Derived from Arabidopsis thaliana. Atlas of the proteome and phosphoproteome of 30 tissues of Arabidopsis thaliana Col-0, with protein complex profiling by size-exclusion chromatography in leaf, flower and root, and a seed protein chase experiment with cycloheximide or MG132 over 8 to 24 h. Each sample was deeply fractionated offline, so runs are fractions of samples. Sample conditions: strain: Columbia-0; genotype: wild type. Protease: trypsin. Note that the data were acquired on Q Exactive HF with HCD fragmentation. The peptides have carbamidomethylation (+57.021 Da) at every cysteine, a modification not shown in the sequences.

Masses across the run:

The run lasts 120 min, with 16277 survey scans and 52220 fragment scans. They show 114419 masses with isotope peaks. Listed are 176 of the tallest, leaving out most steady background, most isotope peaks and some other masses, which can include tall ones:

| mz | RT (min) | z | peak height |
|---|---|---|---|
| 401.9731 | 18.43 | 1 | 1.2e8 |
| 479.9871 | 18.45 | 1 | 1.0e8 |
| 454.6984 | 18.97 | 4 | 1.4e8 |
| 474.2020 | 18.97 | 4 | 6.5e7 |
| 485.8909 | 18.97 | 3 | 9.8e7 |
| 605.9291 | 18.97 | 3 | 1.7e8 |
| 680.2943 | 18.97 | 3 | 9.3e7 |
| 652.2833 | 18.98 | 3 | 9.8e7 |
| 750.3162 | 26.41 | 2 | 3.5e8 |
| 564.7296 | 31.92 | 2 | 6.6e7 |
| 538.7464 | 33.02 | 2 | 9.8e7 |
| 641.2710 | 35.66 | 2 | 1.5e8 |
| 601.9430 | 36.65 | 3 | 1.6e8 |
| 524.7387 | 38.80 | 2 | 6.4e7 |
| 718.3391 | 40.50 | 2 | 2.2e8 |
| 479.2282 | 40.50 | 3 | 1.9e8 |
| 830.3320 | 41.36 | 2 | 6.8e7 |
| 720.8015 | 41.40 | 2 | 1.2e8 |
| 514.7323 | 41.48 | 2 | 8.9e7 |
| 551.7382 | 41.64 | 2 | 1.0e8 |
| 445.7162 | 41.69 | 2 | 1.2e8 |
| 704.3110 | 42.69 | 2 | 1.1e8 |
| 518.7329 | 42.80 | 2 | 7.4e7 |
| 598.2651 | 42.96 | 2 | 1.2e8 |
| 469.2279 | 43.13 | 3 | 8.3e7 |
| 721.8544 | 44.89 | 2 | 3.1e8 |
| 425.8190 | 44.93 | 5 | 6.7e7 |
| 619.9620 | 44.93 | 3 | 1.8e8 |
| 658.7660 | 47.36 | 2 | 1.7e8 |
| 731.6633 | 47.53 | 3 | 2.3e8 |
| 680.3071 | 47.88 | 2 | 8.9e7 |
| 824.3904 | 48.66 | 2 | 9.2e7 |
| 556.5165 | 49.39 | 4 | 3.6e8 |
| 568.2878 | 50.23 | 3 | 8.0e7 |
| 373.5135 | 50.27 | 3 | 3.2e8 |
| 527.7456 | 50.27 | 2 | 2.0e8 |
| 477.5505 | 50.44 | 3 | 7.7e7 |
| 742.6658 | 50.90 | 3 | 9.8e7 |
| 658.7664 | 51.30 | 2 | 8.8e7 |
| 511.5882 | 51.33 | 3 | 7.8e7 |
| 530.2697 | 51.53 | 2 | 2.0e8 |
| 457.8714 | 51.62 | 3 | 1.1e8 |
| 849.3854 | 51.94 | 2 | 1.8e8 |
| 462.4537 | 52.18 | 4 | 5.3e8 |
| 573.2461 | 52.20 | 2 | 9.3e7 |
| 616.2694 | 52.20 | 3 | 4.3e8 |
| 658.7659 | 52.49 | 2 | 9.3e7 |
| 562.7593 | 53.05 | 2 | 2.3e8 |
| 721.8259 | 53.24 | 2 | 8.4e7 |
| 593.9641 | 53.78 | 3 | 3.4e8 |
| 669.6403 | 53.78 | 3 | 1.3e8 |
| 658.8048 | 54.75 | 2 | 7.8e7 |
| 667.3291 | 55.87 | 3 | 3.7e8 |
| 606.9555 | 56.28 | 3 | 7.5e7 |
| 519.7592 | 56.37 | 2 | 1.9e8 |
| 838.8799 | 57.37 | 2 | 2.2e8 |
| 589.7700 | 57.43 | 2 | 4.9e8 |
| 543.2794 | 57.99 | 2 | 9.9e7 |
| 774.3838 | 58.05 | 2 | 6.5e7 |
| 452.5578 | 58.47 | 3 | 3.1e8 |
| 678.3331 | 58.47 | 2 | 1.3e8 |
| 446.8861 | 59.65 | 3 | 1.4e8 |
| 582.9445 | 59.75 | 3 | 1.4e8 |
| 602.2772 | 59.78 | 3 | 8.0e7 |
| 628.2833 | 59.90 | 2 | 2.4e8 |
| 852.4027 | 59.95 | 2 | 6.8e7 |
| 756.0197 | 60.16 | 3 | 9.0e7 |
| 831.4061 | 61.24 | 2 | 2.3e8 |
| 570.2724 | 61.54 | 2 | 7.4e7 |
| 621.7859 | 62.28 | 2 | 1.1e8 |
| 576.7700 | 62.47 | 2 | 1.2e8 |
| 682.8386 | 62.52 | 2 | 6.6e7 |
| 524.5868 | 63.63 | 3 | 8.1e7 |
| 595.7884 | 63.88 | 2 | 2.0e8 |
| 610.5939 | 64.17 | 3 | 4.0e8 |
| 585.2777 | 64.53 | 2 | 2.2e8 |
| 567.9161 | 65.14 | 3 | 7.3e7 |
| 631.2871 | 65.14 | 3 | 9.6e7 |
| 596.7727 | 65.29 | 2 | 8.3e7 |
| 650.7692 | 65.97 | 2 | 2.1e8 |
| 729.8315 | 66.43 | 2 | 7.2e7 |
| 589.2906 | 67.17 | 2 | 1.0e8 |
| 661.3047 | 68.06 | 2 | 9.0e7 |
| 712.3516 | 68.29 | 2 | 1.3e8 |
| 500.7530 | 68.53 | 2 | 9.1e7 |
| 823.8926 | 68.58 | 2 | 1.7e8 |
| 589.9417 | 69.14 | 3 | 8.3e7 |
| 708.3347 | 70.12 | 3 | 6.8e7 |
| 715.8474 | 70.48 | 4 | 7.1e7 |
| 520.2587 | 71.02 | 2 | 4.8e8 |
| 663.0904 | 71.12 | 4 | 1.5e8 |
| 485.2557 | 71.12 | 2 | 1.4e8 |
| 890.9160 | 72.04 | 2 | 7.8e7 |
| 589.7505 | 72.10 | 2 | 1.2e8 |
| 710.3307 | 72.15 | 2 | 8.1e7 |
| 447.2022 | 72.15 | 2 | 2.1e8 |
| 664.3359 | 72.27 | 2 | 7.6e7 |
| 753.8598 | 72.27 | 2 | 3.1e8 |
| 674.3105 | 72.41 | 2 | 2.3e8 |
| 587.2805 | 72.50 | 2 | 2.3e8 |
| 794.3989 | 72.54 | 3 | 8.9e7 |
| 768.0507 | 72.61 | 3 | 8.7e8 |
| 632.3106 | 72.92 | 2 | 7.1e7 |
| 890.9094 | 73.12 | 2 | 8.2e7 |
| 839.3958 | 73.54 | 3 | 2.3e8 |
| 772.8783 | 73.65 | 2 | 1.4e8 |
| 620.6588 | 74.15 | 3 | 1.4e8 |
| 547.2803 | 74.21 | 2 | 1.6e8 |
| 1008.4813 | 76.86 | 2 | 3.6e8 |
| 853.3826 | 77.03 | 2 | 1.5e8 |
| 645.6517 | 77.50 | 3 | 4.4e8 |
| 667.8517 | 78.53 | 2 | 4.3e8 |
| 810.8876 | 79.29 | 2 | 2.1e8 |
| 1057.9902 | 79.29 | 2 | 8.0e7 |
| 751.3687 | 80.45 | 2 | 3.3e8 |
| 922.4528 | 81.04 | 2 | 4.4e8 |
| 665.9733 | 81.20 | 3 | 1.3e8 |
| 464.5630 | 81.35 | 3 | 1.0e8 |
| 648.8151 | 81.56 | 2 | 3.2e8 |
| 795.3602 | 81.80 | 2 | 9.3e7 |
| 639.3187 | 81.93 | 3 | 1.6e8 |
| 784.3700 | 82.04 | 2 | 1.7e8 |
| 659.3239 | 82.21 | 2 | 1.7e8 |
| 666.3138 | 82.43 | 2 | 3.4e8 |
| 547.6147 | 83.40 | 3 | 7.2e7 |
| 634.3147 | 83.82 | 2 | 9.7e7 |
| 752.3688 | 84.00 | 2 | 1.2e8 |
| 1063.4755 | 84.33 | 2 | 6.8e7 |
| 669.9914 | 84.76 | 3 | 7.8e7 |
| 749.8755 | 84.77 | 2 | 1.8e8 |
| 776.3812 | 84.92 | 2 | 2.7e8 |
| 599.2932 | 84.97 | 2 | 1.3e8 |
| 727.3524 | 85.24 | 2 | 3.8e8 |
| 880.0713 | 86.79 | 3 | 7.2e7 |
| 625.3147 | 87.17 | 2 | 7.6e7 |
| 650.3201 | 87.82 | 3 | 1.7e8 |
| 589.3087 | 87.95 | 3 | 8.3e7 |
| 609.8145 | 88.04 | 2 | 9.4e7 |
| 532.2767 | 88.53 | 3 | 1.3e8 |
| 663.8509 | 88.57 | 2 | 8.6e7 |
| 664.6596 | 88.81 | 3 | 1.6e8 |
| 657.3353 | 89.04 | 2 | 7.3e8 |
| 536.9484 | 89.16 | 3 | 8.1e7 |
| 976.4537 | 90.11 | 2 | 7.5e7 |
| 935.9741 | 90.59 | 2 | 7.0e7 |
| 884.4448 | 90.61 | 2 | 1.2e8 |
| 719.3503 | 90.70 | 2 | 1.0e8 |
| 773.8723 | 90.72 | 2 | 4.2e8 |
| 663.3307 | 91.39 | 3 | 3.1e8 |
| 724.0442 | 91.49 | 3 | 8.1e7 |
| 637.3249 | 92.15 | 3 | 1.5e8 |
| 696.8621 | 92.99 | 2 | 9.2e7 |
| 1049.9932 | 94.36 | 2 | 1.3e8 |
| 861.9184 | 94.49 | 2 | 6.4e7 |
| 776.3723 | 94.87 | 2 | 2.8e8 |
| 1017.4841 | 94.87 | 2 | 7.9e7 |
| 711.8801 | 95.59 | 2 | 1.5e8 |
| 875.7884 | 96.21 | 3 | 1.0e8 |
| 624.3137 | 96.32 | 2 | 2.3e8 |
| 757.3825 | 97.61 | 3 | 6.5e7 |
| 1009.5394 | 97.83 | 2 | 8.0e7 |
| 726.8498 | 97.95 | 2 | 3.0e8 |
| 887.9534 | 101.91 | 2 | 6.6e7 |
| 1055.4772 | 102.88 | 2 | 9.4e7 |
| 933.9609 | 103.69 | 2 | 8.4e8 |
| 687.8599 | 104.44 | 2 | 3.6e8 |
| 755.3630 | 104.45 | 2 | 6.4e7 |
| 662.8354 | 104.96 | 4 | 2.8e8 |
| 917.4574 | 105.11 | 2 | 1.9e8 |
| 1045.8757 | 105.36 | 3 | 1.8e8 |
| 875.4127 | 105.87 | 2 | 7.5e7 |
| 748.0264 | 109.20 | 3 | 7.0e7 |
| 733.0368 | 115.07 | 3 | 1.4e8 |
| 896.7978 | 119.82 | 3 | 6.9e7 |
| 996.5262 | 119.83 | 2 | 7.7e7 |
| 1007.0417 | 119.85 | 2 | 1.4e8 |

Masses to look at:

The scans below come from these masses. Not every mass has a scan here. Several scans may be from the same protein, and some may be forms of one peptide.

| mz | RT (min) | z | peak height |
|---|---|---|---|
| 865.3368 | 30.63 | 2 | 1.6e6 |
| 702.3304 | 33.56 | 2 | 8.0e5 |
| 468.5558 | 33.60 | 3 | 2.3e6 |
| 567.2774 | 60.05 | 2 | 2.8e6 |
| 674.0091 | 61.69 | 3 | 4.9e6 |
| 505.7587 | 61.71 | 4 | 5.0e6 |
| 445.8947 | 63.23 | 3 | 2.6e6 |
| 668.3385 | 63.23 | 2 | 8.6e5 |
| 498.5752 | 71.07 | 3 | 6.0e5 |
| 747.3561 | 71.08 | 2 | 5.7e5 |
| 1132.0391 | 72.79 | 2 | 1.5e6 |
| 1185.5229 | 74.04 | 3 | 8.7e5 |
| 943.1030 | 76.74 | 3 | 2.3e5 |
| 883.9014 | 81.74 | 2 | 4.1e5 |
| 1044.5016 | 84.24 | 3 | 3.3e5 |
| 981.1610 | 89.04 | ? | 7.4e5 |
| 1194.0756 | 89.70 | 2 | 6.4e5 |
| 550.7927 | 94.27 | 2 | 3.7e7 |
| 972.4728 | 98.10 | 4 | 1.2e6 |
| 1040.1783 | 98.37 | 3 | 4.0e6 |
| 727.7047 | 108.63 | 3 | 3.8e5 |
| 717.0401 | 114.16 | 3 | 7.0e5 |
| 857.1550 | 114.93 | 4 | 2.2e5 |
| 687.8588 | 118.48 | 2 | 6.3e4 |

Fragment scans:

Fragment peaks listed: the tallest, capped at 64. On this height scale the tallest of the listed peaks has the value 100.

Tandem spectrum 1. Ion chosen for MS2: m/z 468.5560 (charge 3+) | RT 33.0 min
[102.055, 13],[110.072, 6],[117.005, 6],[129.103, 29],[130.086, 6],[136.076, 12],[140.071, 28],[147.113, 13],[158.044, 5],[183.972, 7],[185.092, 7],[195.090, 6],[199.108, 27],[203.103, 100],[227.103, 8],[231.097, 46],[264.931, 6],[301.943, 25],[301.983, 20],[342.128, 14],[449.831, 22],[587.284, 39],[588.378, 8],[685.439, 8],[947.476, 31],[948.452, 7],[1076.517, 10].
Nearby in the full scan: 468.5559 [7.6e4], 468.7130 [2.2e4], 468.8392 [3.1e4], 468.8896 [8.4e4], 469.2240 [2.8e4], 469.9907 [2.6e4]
Peaks accounted for: imm(E) at 102.06, y1-H2O at 129.10, y1-NH3 at 130.09, y1 at 147.11, internal EP-CO at 199.11, a2 at 203.10, internal EP at 227.10, b2 at 231.10, y10++ at 587.28, y5 at 588.38, y8 at 947.48, y9 at 1076.52
Suggested sequence: TEPEDDEAEKLK (confidence 0.90)

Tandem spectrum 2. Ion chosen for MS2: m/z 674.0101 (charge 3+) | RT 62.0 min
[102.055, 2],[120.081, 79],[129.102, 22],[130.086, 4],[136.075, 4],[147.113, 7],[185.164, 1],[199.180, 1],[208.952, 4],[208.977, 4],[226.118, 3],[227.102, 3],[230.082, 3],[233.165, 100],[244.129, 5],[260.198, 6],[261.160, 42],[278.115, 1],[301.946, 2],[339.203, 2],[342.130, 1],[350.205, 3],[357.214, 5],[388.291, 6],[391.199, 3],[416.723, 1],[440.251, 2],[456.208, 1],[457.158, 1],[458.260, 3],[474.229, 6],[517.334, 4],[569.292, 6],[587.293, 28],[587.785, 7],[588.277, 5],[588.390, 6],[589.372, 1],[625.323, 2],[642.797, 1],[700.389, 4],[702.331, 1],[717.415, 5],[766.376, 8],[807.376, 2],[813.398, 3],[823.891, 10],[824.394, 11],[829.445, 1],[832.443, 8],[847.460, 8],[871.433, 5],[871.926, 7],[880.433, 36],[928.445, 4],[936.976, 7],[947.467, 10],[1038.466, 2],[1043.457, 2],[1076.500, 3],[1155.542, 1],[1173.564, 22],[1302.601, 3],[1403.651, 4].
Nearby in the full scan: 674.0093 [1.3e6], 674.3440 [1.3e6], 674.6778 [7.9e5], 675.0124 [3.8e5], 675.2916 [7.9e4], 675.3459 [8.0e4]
Against scan 1, the neutral mass is about 616.36 Da heavier. Shared peaks include scan 1's y1, y8 and y9. Moved by the same mass: that scan's b2 to 847.46 (b7 here).
Peaks accounted for: imm(E) at 102.06, imm(F) at 120.08, y1-H2O at 129.10, y1-NH3 at 130.09, y1 at 147.11, internal EP at 227.10, a2 at 233.17, internal DK at 244.13, y2 at 260.20, b2 at 261.16, internal PED at 342.13, y6-H2O++ at 350.21, internal LDK at 357.21, y3 at 388.29, y7++ at 416.72, internal PEDD at 457.16, internal LDKT at 458.26, y4 at 517.33, y15+++ at 587.29, y11-H2O++ at 642.80, y12++ at 702.33, y6 at 717.42, y13++ at 766.38, y14++ at 823.89, y14++ M+1 at 824.39, b7-H2O at 829.45, y7 at 832.44, b7 at 847.46, y15-H2O++ at 871.43, y15++ at 880.43, b16-H2O++ at 928.45, y16++ at 936.98, y8 at 947.47, y9 at 1076.50, y10-H2O at 1155.54, y10 at 1173.56, y11 at 1302.60, y12 at 1403.65
Suggested sequence: FLLDKTEPEDDEAEKLK (confidence 0.99)

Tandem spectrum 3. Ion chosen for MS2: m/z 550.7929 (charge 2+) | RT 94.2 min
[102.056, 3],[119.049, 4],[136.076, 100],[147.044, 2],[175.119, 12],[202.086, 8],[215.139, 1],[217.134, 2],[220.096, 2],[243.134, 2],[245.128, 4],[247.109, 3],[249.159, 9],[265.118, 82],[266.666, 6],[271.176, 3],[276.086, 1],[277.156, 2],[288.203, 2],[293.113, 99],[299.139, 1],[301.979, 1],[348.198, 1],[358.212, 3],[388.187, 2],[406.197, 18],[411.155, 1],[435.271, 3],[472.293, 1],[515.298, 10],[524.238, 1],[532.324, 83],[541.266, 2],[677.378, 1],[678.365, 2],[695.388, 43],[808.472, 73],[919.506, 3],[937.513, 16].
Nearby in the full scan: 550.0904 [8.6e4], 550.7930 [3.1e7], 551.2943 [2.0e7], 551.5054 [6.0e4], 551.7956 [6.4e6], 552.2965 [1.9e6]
Peaks accounted for: imm(E) at 102.06, imm(Y) at 136.08, y1 at 175.12, internal EL-CO at 215.14, internal PF-CO at 217.13, internal EL at 243.13, internal PF at 245.13, internal LY-CO at 249.16, a2 at 265.12, y4++ at 266.67, y2-NH3 at 271.18, internal LY at 277.16, y2 at 288.20, b2 at 293.11, y5++ at 348.20, internal PFL at 358.21, b3-H2O at 388.19, b3 at 406.20, y3 at 435.27, y4-NH3 at 515.30, y4 at 532.32, y5-NH3 at 678.37, y5 at 695.39, y6 at 808.47, y7-H2O at 919.51, y7 at 937.51
Suggested sequence: YELYPFLR (confidence 0.80); else YELYPFIR (confidence 0.20)

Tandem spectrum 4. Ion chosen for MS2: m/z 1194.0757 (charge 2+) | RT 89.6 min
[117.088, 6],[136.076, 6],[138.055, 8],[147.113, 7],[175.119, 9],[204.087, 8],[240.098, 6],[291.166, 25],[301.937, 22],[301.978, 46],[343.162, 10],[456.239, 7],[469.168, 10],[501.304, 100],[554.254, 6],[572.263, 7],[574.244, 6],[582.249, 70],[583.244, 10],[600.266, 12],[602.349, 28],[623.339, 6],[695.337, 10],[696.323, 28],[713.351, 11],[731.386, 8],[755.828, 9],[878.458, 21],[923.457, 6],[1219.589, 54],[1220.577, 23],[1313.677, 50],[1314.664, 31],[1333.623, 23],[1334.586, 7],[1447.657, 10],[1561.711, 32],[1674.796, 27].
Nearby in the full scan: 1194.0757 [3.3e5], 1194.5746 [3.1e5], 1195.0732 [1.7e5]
Peaks accounted for: y1 at 147.11, b2-H2O at 240.10, y3 at 291.17, internal DNL at 343.16, b4-H2O at 469.17, y5 at 501.30, a5 at 572.26, b5-H2O at 582.25, b5-NH3 at 583.24, b5 at 600.27, y6 at 602.35, b6-H2O at 695.34, b6-NH3 at 696.32, b6 at 713.35, y7 at 731.39, y8 at 878.46, b8-NH3 at 923.46, y11 at 1219.59, y12 at 1333.62, y13 at 1447.66, y14 at 1561.71, y15 at 1674.80
Suggested sequence: EQDNLLLNNNPDEFETPLGSK (confidence 0.99)

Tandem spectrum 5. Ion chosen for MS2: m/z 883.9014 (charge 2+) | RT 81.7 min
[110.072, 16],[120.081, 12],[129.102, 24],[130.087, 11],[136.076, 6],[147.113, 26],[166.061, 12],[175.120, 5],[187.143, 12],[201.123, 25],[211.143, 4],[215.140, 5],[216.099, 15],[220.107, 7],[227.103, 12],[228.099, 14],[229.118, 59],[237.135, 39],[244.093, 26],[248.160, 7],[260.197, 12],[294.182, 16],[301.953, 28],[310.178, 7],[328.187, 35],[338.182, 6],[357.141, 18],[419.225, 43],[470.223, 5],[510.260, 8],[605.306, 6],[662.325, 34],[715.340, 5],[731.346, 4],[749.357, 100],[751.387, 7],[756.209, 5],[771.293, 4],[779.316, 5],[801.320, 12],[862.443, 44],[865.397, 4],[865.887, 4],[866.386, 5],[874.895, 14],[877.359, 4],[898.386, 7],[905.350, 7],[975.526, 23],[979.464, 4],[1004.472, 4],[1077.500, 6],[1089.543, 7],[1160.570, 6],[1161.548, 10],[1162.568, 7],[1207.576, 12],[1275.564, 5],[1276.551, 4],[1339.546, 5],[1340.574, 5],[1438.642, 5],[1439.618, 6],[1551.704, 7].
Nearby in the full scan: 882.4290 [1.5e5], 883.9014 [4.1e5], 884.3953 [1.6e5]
Peaks accounted for: no assignments
Suggested sequence: no confident match

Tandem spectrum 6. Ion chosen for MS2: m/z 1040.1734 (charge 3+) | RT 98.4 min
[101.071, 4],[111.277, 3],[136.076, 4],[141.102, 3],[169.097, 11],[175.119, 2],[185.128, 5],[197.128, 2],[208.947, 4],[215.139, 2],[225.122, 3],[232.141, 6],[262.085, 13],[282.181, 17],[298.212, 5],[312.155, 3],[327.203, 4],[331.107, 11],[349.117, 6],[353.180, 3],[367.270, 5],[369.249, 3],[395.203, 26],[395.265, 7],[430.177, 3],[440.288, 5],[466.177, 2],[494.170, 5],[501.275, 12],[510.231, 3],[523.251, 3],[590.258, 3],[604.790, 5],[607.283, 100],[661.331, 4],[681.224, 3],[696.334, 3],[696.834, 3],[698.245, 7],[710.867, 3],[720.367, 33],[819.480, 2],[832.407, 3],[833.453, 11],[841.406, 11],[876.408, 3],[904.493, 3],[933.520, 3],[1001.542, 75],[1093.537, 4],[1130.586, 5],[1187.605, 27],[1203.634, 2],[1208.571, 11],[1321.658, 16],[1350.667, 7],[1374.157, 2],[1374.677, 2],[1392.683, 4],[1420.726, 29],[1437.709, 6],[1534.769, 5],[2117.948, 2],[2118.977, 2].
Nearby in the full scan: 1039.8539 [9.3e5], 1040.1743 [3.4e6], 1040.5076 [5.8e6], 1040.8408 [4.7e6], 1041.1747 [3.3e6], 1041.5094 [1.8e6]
Peaks accounted for: imm(Y) at 136.08, internal PA-CO at 141.10, internal PA at 169.10, y1 at 175.12, b2 at 185.13, y2 at 232.14, internal NM[Oxidation] at 262.09, internal PAL at 282.18, b3 at 298.21, internal LVN at 327.20, internal NM[Oxidation]S-H2O at 331.11, internal NM[Oxidation]S at 349.12, b4 at 369.25, y3 at 395.20, internal PALL at 395.27, b5 at 440.29, y9++ at 501.28, y4 at 510.23, y5-NH3 at 590.26, b11++ at 604.79, y5 at 607.28, b12++ at 661.33, b13++ at 710.87, y6 at 720.37, b8 at 819.48, b15-H2O++ at 832.41, y7 at 833.45, b15++ at 841.41, b16-NH3++ at 876.41, y8 at 904.49, b9 at 933.52, y9 at 1001.54, b10 at 1093.54, y10 at 1130.59, y11 at 1187.61, b11 at 1208.57, b12 at 1321.66, y12 at 1350.67, b13 at 1420.73, y13 at 1437.71, b14 at 1534.77, b19 at 2117.95
Suggested sequence: ALIAALEHNCDLVNM[Oxidation]SYGEPALLPDYGR (confidence 0.99)

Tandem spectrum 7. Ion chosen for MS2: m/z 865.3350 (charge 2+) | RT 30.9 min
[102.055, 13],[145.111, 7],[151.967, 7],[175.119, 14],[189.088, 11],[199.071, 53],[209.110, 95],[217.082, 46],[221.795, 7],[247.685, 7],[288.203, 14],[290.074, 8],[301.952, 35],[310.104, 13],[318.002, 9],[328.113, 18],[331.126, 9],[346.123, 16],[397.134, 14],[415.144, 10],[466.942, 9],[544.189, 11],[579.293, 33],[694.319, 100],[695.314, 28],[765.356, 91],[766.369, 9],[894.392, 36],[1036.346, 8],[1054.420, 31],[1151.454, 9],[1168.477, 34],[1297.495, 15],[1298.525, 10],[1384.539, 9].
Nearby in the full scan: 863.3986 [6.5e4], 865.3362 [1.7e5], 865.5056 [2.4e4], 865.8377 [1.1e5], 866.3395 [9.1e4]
Peaks accounted for: a1 at 102.06, y1 at 175.12, a2 at 189.09, b2-H2O at 199.07, b2 at 217.08, y2 at 288.20, b3-H2O at 328.11, internal SEN at 331.13, b3 at 346.12, b4-H2O at 415.14, b5-H2O at 544.19, y5 at 579.29, y6 at 694.32, y7 at 765.36, y8 at 894.39, b9 at 1036.35, y9 at 1054.42, y10-NH3 at 1151.45, y10 at 1168.48, y11 at 1297.50, y12 at 1384.54
Suggested sequence: ESESENCEAN[Deamidated]GSM[Oxidation]LR (confidence 0.99)

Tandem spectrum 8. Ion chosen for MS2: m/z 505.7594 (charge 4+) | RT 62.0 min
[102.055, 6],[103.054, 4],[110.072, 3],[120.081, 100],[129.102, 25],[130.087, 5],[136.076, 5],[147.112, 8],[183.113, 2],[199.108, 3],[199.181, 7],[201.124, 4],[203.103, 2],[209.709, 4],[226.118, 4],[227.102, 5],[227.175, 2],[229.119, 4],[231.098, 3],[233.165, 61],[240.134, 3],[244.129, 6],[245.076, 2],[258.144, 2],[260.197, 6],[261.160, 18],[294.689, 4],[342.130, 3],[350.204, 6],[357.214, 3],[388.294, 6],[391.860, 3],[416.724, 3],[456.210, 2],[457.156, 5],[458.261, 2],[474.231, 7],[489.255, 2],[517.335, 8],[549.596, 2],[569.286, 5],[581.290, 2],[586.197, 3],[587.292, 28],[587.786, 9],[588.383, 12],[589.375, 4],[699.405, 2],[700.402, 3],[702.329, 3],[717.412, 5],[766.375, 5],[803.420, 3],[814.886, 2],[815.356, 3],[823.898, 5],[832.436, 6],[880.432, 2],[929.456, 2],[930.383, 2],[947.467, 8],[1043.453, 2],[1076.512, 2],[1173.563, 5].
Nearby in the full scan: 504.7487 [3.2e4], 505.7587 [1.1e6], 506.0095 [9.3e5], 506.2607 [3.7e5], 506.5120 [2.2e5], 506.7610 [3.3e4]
Same neutral mass as scan 2, at another charge and at about the same time. Recurring here: scan 2's y7++, y8, y9, y10, y12++, y13++, y14++ and y15++.
Peaks accounted for: imm(E) at 102.06, imm(F) at 120.08, y1-H2O at 129.10, y1-NH3 at 130.09, y1 at 147.11, internal EP-CO at 199.11, internal LL-CO at 199.18, internal LD-CO at 201.12, internal TE-CO at 203.10, internal EP at 227.10, internal LL at 227.18, internal LD at 229.12, internal TE at 231.10, a2 at 233.17, internal EK-H2O at 240.13, internal DK at 244.13, internal ED at 245.08, internal EK at 258.14, y2 at 260.20, b2 at 261.16, y5++ at 294.69, internal PED at 342.13, y6-H2O++ at 350.20, internal LDK at 357.21, y3 at 388.29, y10+++ at 391.86, y7++ at 416.72, internal PEDD at 457.16, internal LDKT at 458.26, y4 at 517.34, y14+++ at 549.60, internal PEDDE at 586.20, y10++ at 587.29, y6-H2O at 699.41, b6-H2O at 700.40, y12++ at 702.33, y6 at 717.41, y13++ at 766.38, y14-H2O++ at 814.89, y14++ at 823.90, y7 at 832.44, y15++ at 880.43, y8-H2O at 929.46, y8 at 947.47, y9 at 1076.51, y10 at 1173.56
Suggested sequence: FLLDKTEPEDDEAEKLK (confidence 0.99)

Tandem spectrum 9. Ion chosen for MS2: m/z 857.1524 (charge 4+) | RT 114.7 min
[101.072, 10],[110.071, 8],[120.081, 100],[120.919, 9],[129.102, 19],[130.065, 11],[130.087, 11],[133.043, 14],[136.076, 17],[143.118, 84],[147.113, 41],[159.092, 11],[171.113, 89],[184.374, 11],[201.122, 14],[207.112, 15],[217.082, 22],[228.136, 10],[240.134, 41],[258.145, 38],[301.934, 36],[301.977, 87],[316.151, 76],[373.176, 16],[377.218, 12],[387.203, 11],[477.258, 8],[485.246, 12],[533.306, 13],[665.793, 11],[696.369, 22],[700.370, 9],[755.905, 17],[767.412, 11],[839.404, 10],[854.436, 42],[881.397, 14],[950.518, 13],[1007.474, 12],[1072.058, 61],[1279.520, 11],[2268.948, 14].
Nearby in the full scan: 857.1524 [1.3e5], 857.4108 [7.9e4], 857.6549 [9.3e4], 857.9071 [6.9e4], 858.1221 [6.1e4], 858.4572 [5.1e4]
Peaks accounted for: imm(Q) at 101.07, imm(H) at 110.07, imm(F) at 120.08, y1-H2O at 129.10, y1-NH3 at 130.09, imm(C(cam)) at 133.04, imm(Y) at 136.08, a2 at 143.12, y1 at 147.11, imm(W) at 159.09, b2 at 171.11, internal VT at 201.12, b3-H2O at 240.13, b3 at 258.15, b4-H2O at 387.20, y4 at 533.31, y5 at 696.37, y6 at 767.41, y7 at 854.44, y25+++ at 1007.47
Suggested sequence: VASFPFDDHN[Deamidated]CPPIHLVTSFCQSAYSWLK as its M+1 isotope (confidence 0.45); else VASFPFDDHNCPPIHLVTSFCQSAYSWLK as its M+2 isotope (confidence 0.35); else VASFPFDDHNCPPIHLVTSFCQ[Deamidated]SAYSWLK as its M+1 isotope (confidence 0.10)

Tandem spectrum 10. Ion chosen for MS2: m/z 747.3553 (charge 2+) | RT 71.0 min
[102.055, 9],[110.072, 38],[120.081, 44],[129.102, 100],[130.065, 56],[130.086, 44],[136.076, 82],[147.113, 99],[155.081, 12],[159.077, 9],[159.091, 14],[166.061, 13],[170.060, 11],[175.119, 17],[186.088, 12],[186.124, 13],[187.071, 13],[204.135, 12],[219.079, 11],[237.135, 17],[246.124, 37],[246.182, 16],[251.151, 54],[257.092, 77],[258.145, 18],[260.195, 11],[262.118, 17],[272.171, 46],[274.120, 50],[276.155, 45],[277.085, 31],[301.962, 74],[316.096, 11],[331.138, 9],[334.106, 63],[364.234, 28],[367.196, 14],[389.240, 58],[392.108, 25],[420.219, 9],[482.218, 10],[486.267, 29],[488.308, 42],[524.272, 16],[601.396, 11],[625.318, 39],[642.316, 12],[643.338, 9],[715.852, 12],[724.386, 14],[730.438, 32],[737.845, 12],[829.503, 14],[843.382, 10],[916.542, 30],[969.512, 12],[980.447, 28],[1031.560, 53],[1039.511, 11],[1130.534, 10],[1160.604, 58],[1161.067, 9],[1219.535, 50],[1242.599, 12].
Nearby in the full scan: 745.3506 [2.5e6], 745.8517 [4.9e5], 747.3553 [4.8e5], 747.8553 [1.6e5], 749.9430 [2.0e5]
Peaks accounted for: imm(E) at 102.06, y1-H2O at 129.10, y1-NH3 at 130.09, y1 at 147.11, a2 at 159.08, b2 at 187.07, y2-H2O at 258.15, y2 at 276.16, b3-H2O at 316.10, b3 at 334.11, y3 at 389.24, y4 at 488.31, y5 at 601.40, y6 at 730.44, y7 at 829.50, y8 at 916.54, y9 at 1031.56, y10 at 1160.60
Suggested sequence: DAM[Oxidation]EDSVEIVIEK (confidence 0.99)

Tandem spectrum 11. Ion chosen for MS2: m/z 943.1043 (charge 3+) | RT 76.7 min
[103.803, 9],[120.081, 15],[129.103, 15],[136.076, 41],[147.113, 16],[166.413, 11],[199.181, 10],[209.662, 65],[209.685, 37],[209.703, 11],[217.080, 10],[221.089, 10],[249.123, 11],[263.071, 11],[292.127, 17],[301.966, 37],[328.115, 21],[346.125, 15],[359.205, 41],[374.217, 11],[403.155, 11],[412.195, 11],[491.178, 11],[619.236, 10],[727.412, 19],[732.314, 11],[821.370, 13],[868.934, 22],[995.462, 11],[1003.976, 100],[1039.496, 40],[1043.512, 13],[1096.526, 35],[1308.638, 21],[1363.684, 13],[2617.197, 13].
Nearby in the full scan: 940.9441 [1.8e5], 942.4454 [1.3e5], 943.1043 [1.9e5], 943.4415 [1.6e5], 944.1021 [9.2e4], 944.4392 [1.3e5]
Peaks accounted for: imm(Y) at 136.08, b2 at 217.08, internal YQ at 292.13, b3-H2O at 328.12, b3 at 346.13, y3 at 359.21, b4-H2O at 491.18, b5-H2O at 619.24, y7 at 727.41, b6-H2O at 732.31, b7 at 821.37, y18-NH3++ at 995.46, y18++ at 1003.98, y19++ at 1039.50, y10 at 1043.51
Suggested sequence: ESEYQLAPWQSDVNHSNDSPLAPSR (confidence 0.90)

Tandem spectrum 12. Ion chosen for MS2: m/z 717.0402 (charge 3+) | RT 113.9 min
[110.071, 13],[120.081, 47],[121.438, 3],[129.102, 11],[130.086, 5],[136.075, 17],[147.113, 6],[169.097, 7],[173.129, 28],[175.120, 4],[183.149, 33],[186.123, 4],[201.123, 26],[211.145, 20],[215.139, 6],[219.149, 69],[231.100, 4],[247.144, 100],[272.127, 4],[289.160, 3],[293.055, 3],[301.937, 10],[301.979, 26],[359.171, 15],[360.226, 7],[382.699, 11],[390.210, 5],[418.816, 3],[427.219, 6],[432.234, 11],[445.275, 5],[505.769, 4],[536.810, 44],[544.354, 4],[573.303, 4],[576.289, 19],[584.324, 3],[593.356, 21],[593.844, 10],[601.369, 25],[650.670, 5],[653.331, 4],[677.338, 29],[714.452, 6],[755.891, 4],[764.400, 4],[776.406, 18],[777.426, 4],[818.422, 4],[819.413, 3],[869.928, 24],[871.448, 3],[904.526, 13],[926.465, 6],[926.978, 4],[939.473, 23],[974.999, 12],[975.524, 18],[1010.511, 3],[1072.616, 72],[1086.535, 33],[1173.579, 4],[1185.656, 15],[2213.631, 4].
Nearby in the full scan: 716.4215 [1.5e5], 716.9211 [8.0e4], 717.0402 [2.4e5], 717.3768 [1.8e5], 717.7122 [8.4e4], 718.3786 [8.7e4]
Peaks accounted for: imm(H) at 110.07, imm(F) at 120.08, imm(Y) at 136.08, a2 at 173.13, y1 at 175.12, b2 at 201.12, y2 at 289.16, y3 at 390.21, internal PLTD at 427.22, y4 at 576.29, y10-NH3++ at 653.33, y5 at 677.34, y6 at 776.41, y13++ at 819.41, y14++ at 869.93, b15-H2O++ at 871.45, y15++ at 926.47, y7 at 939.47, y16++ at 975.00, y8 at 1086.54
Suggested sequence: LSPLTDVTHVFYVTWTNR (confidence 0.99)

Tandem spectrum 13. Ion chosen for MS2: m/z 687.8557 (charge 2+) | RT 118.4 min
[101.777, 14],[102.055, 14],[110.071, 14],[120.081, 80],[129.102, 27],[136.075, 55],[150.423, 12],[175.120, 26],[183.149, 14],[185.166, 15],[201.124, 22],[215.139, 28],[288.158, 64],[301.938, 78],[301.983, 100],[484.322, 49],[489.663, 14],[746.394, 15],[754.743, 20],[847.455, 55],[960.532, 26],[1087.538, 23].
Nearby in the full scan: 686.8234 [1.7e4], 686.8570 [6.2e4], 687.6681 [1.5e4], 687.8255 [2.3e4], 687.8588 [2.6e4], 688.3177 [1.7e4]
Peaks accounted for: no assignments
Suggested sequence: unidentified

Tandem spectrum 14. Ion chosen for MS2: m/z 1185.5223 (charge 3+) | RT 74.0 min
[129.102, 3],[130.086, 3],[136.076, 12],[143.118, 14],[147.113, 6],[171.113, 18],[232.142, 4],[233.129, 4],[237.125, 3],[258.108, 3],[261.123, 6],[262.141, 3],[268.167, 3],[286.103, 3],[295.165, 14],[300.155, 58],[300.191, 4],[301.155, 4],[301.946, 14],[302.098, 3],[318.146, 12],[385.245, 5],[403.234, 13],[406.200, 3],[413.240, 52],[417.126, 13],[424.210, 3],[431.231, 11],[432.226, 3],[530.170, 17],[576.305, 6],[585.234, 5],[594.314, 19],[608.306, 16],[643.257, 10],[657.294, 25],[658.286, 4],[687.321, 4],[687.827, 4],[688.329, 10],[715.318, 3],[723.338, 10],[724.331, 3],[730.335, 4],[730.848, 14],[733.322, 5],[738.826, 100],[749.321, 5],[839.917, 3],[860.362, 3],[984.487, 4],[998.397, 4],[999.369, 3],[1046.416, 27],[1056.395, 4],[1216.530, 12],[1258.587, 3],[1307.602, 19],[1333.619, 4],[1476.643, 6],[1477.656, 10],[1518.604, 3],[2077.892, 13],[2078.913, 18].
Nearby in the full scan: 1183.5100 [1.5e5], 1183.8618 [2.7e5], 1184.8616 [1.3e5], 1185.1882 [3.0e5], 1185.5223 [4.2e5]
Peaks accounted for: no assignments
Suggested sequence: unassigned

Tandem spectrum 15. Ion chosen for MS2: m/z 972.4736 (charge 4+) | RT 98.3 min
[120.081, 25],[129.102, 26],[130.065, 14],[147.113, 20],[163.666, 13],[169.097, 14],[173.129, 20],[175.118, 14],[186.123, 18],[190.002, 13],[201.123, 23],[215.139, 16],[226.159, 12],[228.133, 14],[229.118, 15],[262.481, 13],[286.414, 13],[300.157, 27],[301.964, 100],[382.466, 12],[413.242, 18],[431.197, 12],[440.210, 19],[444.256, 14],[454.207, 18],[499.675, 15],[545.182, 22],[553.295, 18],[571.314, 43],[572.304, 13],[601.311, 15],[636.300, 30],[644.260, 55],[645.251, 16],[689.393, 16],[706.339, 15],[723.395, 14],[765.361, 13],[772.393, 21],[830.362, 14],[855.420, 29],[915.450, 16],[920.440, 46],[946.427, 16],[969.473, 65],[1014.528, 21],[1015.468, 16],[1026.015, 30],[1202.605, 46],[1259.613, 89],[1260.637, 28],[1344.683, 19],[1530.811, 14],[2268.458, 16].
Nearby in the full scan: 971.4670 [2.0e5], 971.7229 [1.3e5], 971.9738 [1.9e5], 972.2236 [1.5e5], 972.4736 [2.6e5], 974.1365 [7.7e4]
Peaks accounted for: no assignments
Suggested sequence: unknown

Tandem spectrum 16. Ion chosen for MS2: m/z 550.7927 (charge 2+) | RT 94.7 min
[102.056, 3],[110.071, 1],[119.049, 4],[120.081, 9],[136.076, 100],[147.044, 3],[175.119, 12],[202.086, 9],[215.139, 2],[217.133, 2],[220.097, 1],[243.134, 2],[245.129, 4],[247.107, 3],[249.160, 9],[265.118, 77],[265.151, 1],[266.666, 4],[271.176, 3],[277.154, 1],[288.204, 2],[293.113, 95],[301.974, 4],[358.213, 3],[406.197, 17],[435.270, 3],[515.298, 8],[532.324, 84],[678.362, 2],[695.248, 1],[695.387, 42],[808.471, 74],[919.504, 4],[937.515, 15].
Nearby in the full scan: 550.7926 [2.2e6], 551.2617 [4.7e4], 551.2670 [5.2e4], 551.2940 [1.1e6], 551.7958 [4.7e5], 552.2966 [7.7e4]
Peaks accounted for: imm(E) at 102.06, imm(F) at 120.08, imm(Y) at 136.08, y1 at 175.12, internal EL-CO at 215.14, internal PF-CO at 217.13, internal EL at 243.13, internal PF at 245.13, internal LY-CO at 249.16, a2 at 265.12, y4++ at 266.67, y2-NH3 at 271.18, internal LY at 277.15, y2 at 288.20, b2 at 293.11, internal PFL at 358.21, b3 at 406.20, y3 at 435.27, y4-NH3 at 515.30, y4 at 532.32, y5-NH3 at 678.36, y5 at 695.39, y6 at 808.47, y7-H2O at 919.50, y7 at 937.52
Suggested sequence: YELYPFLR (confidence 0.80); else YELYPFIR (confidence 0.20)

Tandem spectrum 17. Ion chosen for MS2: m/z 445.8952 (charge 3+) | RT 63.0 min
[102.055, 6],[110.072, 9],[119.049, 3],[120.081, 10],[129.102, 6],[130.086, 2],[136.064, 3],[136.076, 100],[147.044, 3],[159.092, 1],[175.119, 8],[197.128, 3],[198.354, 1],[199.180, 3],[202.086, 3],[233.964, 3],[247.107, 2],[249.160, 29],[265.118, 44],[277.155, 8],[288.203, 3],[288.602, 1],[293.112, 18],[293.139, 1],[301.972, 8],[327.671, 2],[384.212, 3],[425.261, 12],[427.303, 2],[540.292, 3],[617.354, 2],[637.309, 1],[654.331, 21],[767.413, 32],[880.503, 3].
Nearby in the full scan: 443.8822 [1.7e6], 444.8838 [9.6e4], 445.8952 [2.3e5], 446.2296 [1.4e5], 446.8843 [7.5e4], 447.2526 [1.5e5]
Peaks accounted for: imm(E) at 102.06, imm(H) at 110.07, imm(Y) at 136.08, y1 at 175.12, internal YI-CO at 249.16, a2 at 265.12, internal YI at 277.16, y2 at 288.20, b2 at 293.11, y5++ at 327.67, y6++ at 384.21, y3 at 425.26, y4 at 540.29, y5-NH3 at 637.31, y5 at 654.33, y6 at 767.41, y7 at 880.50
Suggested sequence: YEYILNDHIR (confidence 0.99)

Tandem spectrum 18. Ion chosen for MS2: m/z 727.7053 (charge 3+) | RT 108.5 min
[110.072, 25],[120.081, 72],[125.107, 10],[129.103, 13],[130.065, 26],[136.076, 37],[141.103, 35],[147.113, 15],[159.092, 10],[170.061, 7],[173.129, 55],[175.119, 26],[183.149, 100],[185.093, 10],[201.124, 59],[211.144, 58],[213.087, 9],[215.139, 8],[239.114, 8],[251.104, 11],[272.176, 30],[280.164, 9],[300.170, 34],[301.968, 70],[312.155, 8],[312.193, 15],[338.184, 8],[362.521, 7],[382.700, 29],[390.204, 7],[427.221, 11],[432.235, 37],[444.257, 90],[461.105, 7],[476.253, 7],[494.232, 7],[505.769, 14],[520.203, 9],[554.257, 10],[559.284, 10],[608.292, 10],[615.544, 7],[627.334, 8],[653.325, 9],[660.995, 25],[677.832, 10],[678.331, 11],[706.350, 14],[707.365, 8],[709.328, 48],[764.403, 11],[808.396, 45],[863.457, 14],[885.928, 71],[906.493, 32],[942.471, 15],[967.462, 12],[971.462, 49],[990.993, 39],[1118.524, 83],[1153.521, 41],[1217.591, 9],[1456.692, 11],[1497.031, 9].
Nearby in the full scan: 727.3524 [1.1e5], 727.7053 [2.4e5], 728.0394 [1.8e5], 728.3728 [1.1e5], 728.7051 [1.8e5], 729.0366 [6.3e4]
Relative to scan 12, the neutral mass is about 32.00 Da heavier. The peaks in common include that scan's b2 and y1. Moved by the same mass, divided by the ion's charge: that scan's y5 to 709.33, y6 to 808.40, y7 to 971.46, y8 to 1118.52, y14++ to 885.93.
Peaks accounted for: imm(H) at 110.07, imm(F) at 120.08, imm(Y) at 136.08, imm(W) at 159.09, a2 at 173.13, y1 at 175.12, internal PL-CO at 183.15, internal SP at 185.09, b2 at 201.12, internal PL at 211.14, internal LT at 215.14, internal TH at 239.11, b3-H2O at 280.16, internal PLT at 312.19, internal VTH at 338.18, internal PLTD at 427.22, b6 at 627.33, y16+++ at 661.00, y10++ at 677.83, y10++ M+1 at 678.33, y5 at 709.33, y6 at 808.40, y14++ at 885.93, y15++ at 942.47, y7 at 971.46, y16++ at 990.99, y8 at 1118.52, y9 at 1217.59
Suggested sequence: LSPLTDVTHVFYVTW[Dioxidation]TNR (confidence 0.85)

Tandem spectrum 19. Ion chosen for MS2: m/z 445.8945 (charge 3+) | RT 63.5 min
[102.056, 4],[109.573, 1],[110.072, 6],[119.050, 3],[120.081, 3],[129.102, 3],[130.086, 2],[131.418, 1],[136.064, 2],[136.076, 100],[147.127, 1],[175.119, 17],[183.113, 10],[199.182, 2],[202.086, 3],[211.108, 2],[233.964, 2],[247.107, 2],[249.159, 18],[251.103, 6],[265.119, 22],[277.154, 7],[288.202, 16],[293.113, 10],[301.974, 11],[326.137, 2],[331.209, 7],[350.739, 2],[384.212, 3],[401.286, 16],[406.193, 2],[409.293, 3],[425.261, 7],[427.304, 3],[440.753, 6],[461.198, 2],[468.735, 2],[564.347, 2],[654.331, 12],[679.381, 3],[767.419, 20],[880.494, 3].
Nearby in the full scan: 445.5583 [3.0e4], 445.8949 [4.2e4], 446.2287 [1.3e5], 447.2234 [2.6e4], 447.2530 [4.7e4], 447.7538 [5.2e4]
Same precursor as scan 17. Recurring here: scan 17's b2, y1, y2, y3, y5, y6, y6++ and y7.
Peaks accounted for: imm(E) at 102.06, imm(H) at 110.07, imm(Y) at 136.08, y1 at 175.12, internal YI-CO at 249.16, a2 at 265.12, internal YI at 277.15, y2 at 288.20, b2 at 293.11, y6++ at 384.21, internal EYI at 406.19, y3 at 425.26, y7++ at 440.75, y5 at 654.33, y6 at 767.42, y7 at 880.49
Suggested sequence: YEYILNDHIR (confidence 0.99)

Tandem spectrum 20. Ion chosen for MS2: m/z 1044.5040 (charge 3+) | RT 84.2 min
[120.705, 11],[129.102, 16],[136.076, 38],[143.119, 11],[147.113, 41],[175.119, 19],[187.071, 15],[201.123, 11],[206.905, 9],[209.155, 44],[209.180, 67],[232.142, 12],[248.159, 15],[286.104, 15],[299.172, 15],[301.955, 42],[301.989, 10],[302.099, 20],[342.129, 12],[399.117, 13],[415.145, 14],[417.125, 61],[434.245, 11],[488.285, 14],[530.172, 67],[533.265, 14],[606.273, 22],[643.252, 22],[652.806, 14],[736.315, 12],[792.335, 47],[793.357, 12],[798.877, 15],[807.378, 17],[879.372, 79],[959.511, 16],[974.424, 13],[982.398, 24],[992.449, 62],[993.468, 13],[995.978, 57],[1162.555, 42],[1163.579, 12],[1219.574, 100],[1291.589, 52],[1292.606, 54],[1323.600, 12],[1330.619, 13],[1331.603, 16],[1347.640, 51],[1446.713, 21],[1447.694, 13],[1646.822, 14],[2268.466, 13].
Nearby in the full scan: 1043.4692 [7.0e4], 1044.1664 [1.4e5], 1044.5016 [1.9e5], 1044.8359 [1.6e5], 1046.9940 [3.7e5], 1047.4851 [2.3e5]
Peaks accounted for: y1-H2O at 129.10, imm(Y) at 136.08, y1 at 147.11, internal GE at 187.07, internal LS at 201.12, y2 at 248.16, internal AVQ at 299.17, internal GDE at 302.10, b3 at 342.13, y6 at 606.27, b13-H2O++ at 652.81, y8 at 792.34, b16++ at 807.38, y9 at 879.37, y10 at 992.45, y12 at 1162.56, y13 at 1219.57, y14-NH3 at 1330.62, y14 at 1347.64, y15 at 1446.71
Suggested sequence: EPN[Deamidated]KGVNPDEAVAYGAAVQGGILSGEGGDETK as its M+1 isotope (confidence 0.65); else EPNKGVN[Deamidated]PDEAVAYGAAVQGGILSGEGGDETK as its M+1 isotope (confidence 0.15); else EPNKGVNPDEAVAYGAAVQGGILSGEGGDETK as its M+2 isotope (confidence 0.10)

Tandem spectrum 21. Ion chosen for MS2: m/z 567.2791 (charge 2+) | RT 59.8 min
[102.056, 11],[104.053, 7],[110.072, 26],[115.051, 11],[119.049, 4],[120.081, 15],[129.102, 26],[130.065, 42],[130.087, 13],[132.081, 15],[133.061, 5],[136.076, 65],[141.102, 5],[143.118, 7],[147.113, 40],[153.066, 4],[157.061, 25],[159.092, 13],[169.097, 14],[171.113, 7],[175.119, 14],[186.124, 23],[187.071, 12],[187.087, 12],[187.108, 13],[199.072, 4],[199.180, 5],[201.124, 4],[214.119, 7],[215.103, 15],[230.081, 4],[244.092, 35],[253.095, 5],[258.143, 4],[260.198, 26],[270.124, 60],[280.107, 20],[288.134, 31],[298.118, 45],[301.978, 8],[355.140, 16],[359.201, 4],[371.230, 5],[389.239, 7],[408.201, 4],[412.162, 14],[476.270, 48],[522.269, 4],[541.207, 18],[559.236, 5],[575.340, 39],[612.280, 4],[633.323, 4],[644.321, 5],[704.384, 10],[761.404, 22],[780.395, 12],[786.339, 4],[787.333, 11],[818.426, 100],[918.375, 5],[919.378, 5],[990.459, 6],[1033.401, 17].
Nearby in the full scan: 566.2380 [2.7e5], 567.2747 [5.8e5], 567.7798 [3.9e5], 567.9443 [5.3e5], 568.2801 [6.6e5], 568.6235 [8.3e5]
Peaks accounted for: a1 at 102.06, internal GG at 115.05, y1-H2O at 129.10, y1-NH3 at 130.09, y1 at 147.11, imm(W) at 159.09, internal VS-H2O at 169.10, internal GE at 187.07, internal VS at 187.11, internal GGE at 244.09, y2 at 260.20, a2 at 288.13, b2-H2O at 298.12, b3-H2O at 355.14, y3-H2O at 371.23, y3 at 389.24, b4-H2O at 412.16, y4 at 476.27, b5-H2O at 541.21, y5 at 575.34, y6 at 704.38, y7 at 761.40, y8 at 818.43
Suggested sequence: EWGGEVSEIK (confidence 0.99)

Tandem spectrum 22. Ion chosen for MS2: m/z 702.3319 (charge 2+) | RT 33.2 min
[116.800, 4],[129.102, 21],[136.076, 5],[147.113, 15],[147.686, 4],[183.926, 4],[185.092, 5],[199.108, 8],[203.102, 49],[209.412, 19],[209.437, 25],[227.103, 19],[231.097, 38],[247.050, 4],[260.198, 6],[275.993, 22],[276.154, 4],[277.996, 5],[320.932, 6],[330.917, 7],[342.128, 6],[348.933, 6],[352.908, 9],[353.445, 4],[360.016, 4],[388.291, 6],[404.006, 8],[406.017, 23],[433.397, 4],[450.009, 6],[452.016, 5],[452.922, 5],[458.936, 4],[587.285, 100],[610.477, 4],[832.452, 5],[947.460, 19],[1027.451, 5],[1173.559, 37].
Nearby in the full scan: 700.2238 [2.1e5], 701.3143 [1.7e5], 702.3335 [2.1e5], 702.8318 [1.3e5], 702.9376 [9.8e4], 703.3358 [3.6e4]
The same neutral mass as scan 1, in a different charge state and at about the same time. Recurring here: scan 1's b2, y1, y8 and y10++.
Peaks accounted for: y1-H2O at 129.10, y1 at 147.11, internal EP-CO at 199.11, a2 at 203.10, internal EP at 227.10, b2 at 231.10, y2 at 260.20, internal PED at 342.13, y3 at 388.29, y10++ at 587.29, y7 at 832.45, y8 at 947.46, y10 at 1173.56
Suggested sequence: TEPEDDEAEKLK (confidence 0.99)

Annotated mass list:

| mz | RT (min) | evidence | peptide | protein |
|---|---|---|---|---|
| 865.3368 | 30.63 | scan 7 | ESESENCEAN[Deamidated]GSM[Oxidation]LR | VEP1 |
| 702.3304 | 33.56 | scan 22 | TEPEDDEAEKLK | TPP2 |
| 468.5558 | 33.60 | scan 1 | TEPEDDEAEKLK | TPP2 |
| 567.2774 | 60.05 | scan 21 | EWGGEVSEIK | Protein DETOXIFICATION (A0A178VEY5) |
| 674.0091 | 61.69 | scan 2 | FLLDKTEPEDDEAEKLK | TPP2 |
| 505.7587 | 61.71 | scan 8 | FLLDKTEPEDDEAEKLK | TPP2 |
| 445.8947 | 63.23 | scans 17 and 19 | YEYILNDHIR | CRRSP40 |
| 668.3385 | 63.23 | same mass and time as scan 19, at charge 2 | YEYILNDHIR | CRRSP40 |
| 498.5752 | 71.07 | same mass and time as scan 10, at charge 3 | DAM[Oxidation]EDSVEIVIEK | CLASP |
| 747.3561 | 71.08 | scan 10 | DAM[Oxidation]EDSVEIVIEK | CLASP |
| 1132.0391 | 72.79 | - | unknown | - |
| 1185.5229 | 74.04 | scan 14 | unknown | - |
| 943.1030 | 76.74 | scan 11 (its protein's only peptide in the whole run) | ESEYQLAPWQSDVNHSNDSPLAPSR | DUF7046 domain-containing protein (A0A654G493) (rests on one peptide) |
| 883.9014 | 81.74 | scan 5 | unknown | - |
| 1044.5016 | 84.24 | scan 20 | EPN[Deamidated]KGVNPDEAVAYGAAVQGGILSGEGGDETK as its M+1 isotope (uncertain) | BIP1 (or a close relative) |
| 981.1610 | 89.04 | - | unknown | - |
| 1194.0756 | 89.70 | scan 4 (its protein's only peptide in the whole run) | EQDNLLLNNNPDEFETPLGSK | Flocculation FLO11-like protein (A0A178VZ51) (rests on one peptide) |
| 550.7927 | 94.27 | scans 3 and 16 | YELYPFLR (I or L uncertain) | CRRSP40 (or a close relative) |
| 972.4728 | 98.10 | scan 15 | unknown | - |
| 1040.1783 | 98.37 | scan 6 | ALIAALEHNCDLVNM[Oxidation]SYGEPALLPDYGR | TPP2 |
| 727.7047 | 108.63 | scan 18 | LSPLTDVTHVFYVTW[Dioxidation]TNR | VEP1 |
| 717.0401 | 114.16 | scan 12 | LSPLTDVTHVFYVTWTNR | VEP1 |
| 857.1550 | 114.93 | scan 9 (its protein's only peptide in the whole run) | VASFPFDDHN[Deamidated]CPPIHLVTSFCQSAYSWLK as its M+1 isotope (uncertain) | PTEN2A (rests on one peptide) |
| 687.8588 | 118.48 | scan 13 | unknown | - |

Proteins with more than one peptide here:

- Scans 1, 2, 6, 8 and 22: 3 peptides of Tripeptidyl-peptidase 2 (TPP2, F4JVN6). These scans cover residues 421-448 and 1230-1246 of its 1380 residues.
- Scans 3, 16, 17 and 19: 2 peptides of Putative cysteine-rich repeat secretory protein 40 (CRRSP40, Q9SVH9). These scans cover residues 57-66 and 259-266 of its 273 residues. 1 of the peptides could also come from a close relative.
- Scans 7, 12 and 18: 2 peptides of 3-oxo-Delta(4,5)-steroid 5-beta-reductase (VEP1, Q9STX2). These scans cover residues 92-124 of its 388 residues.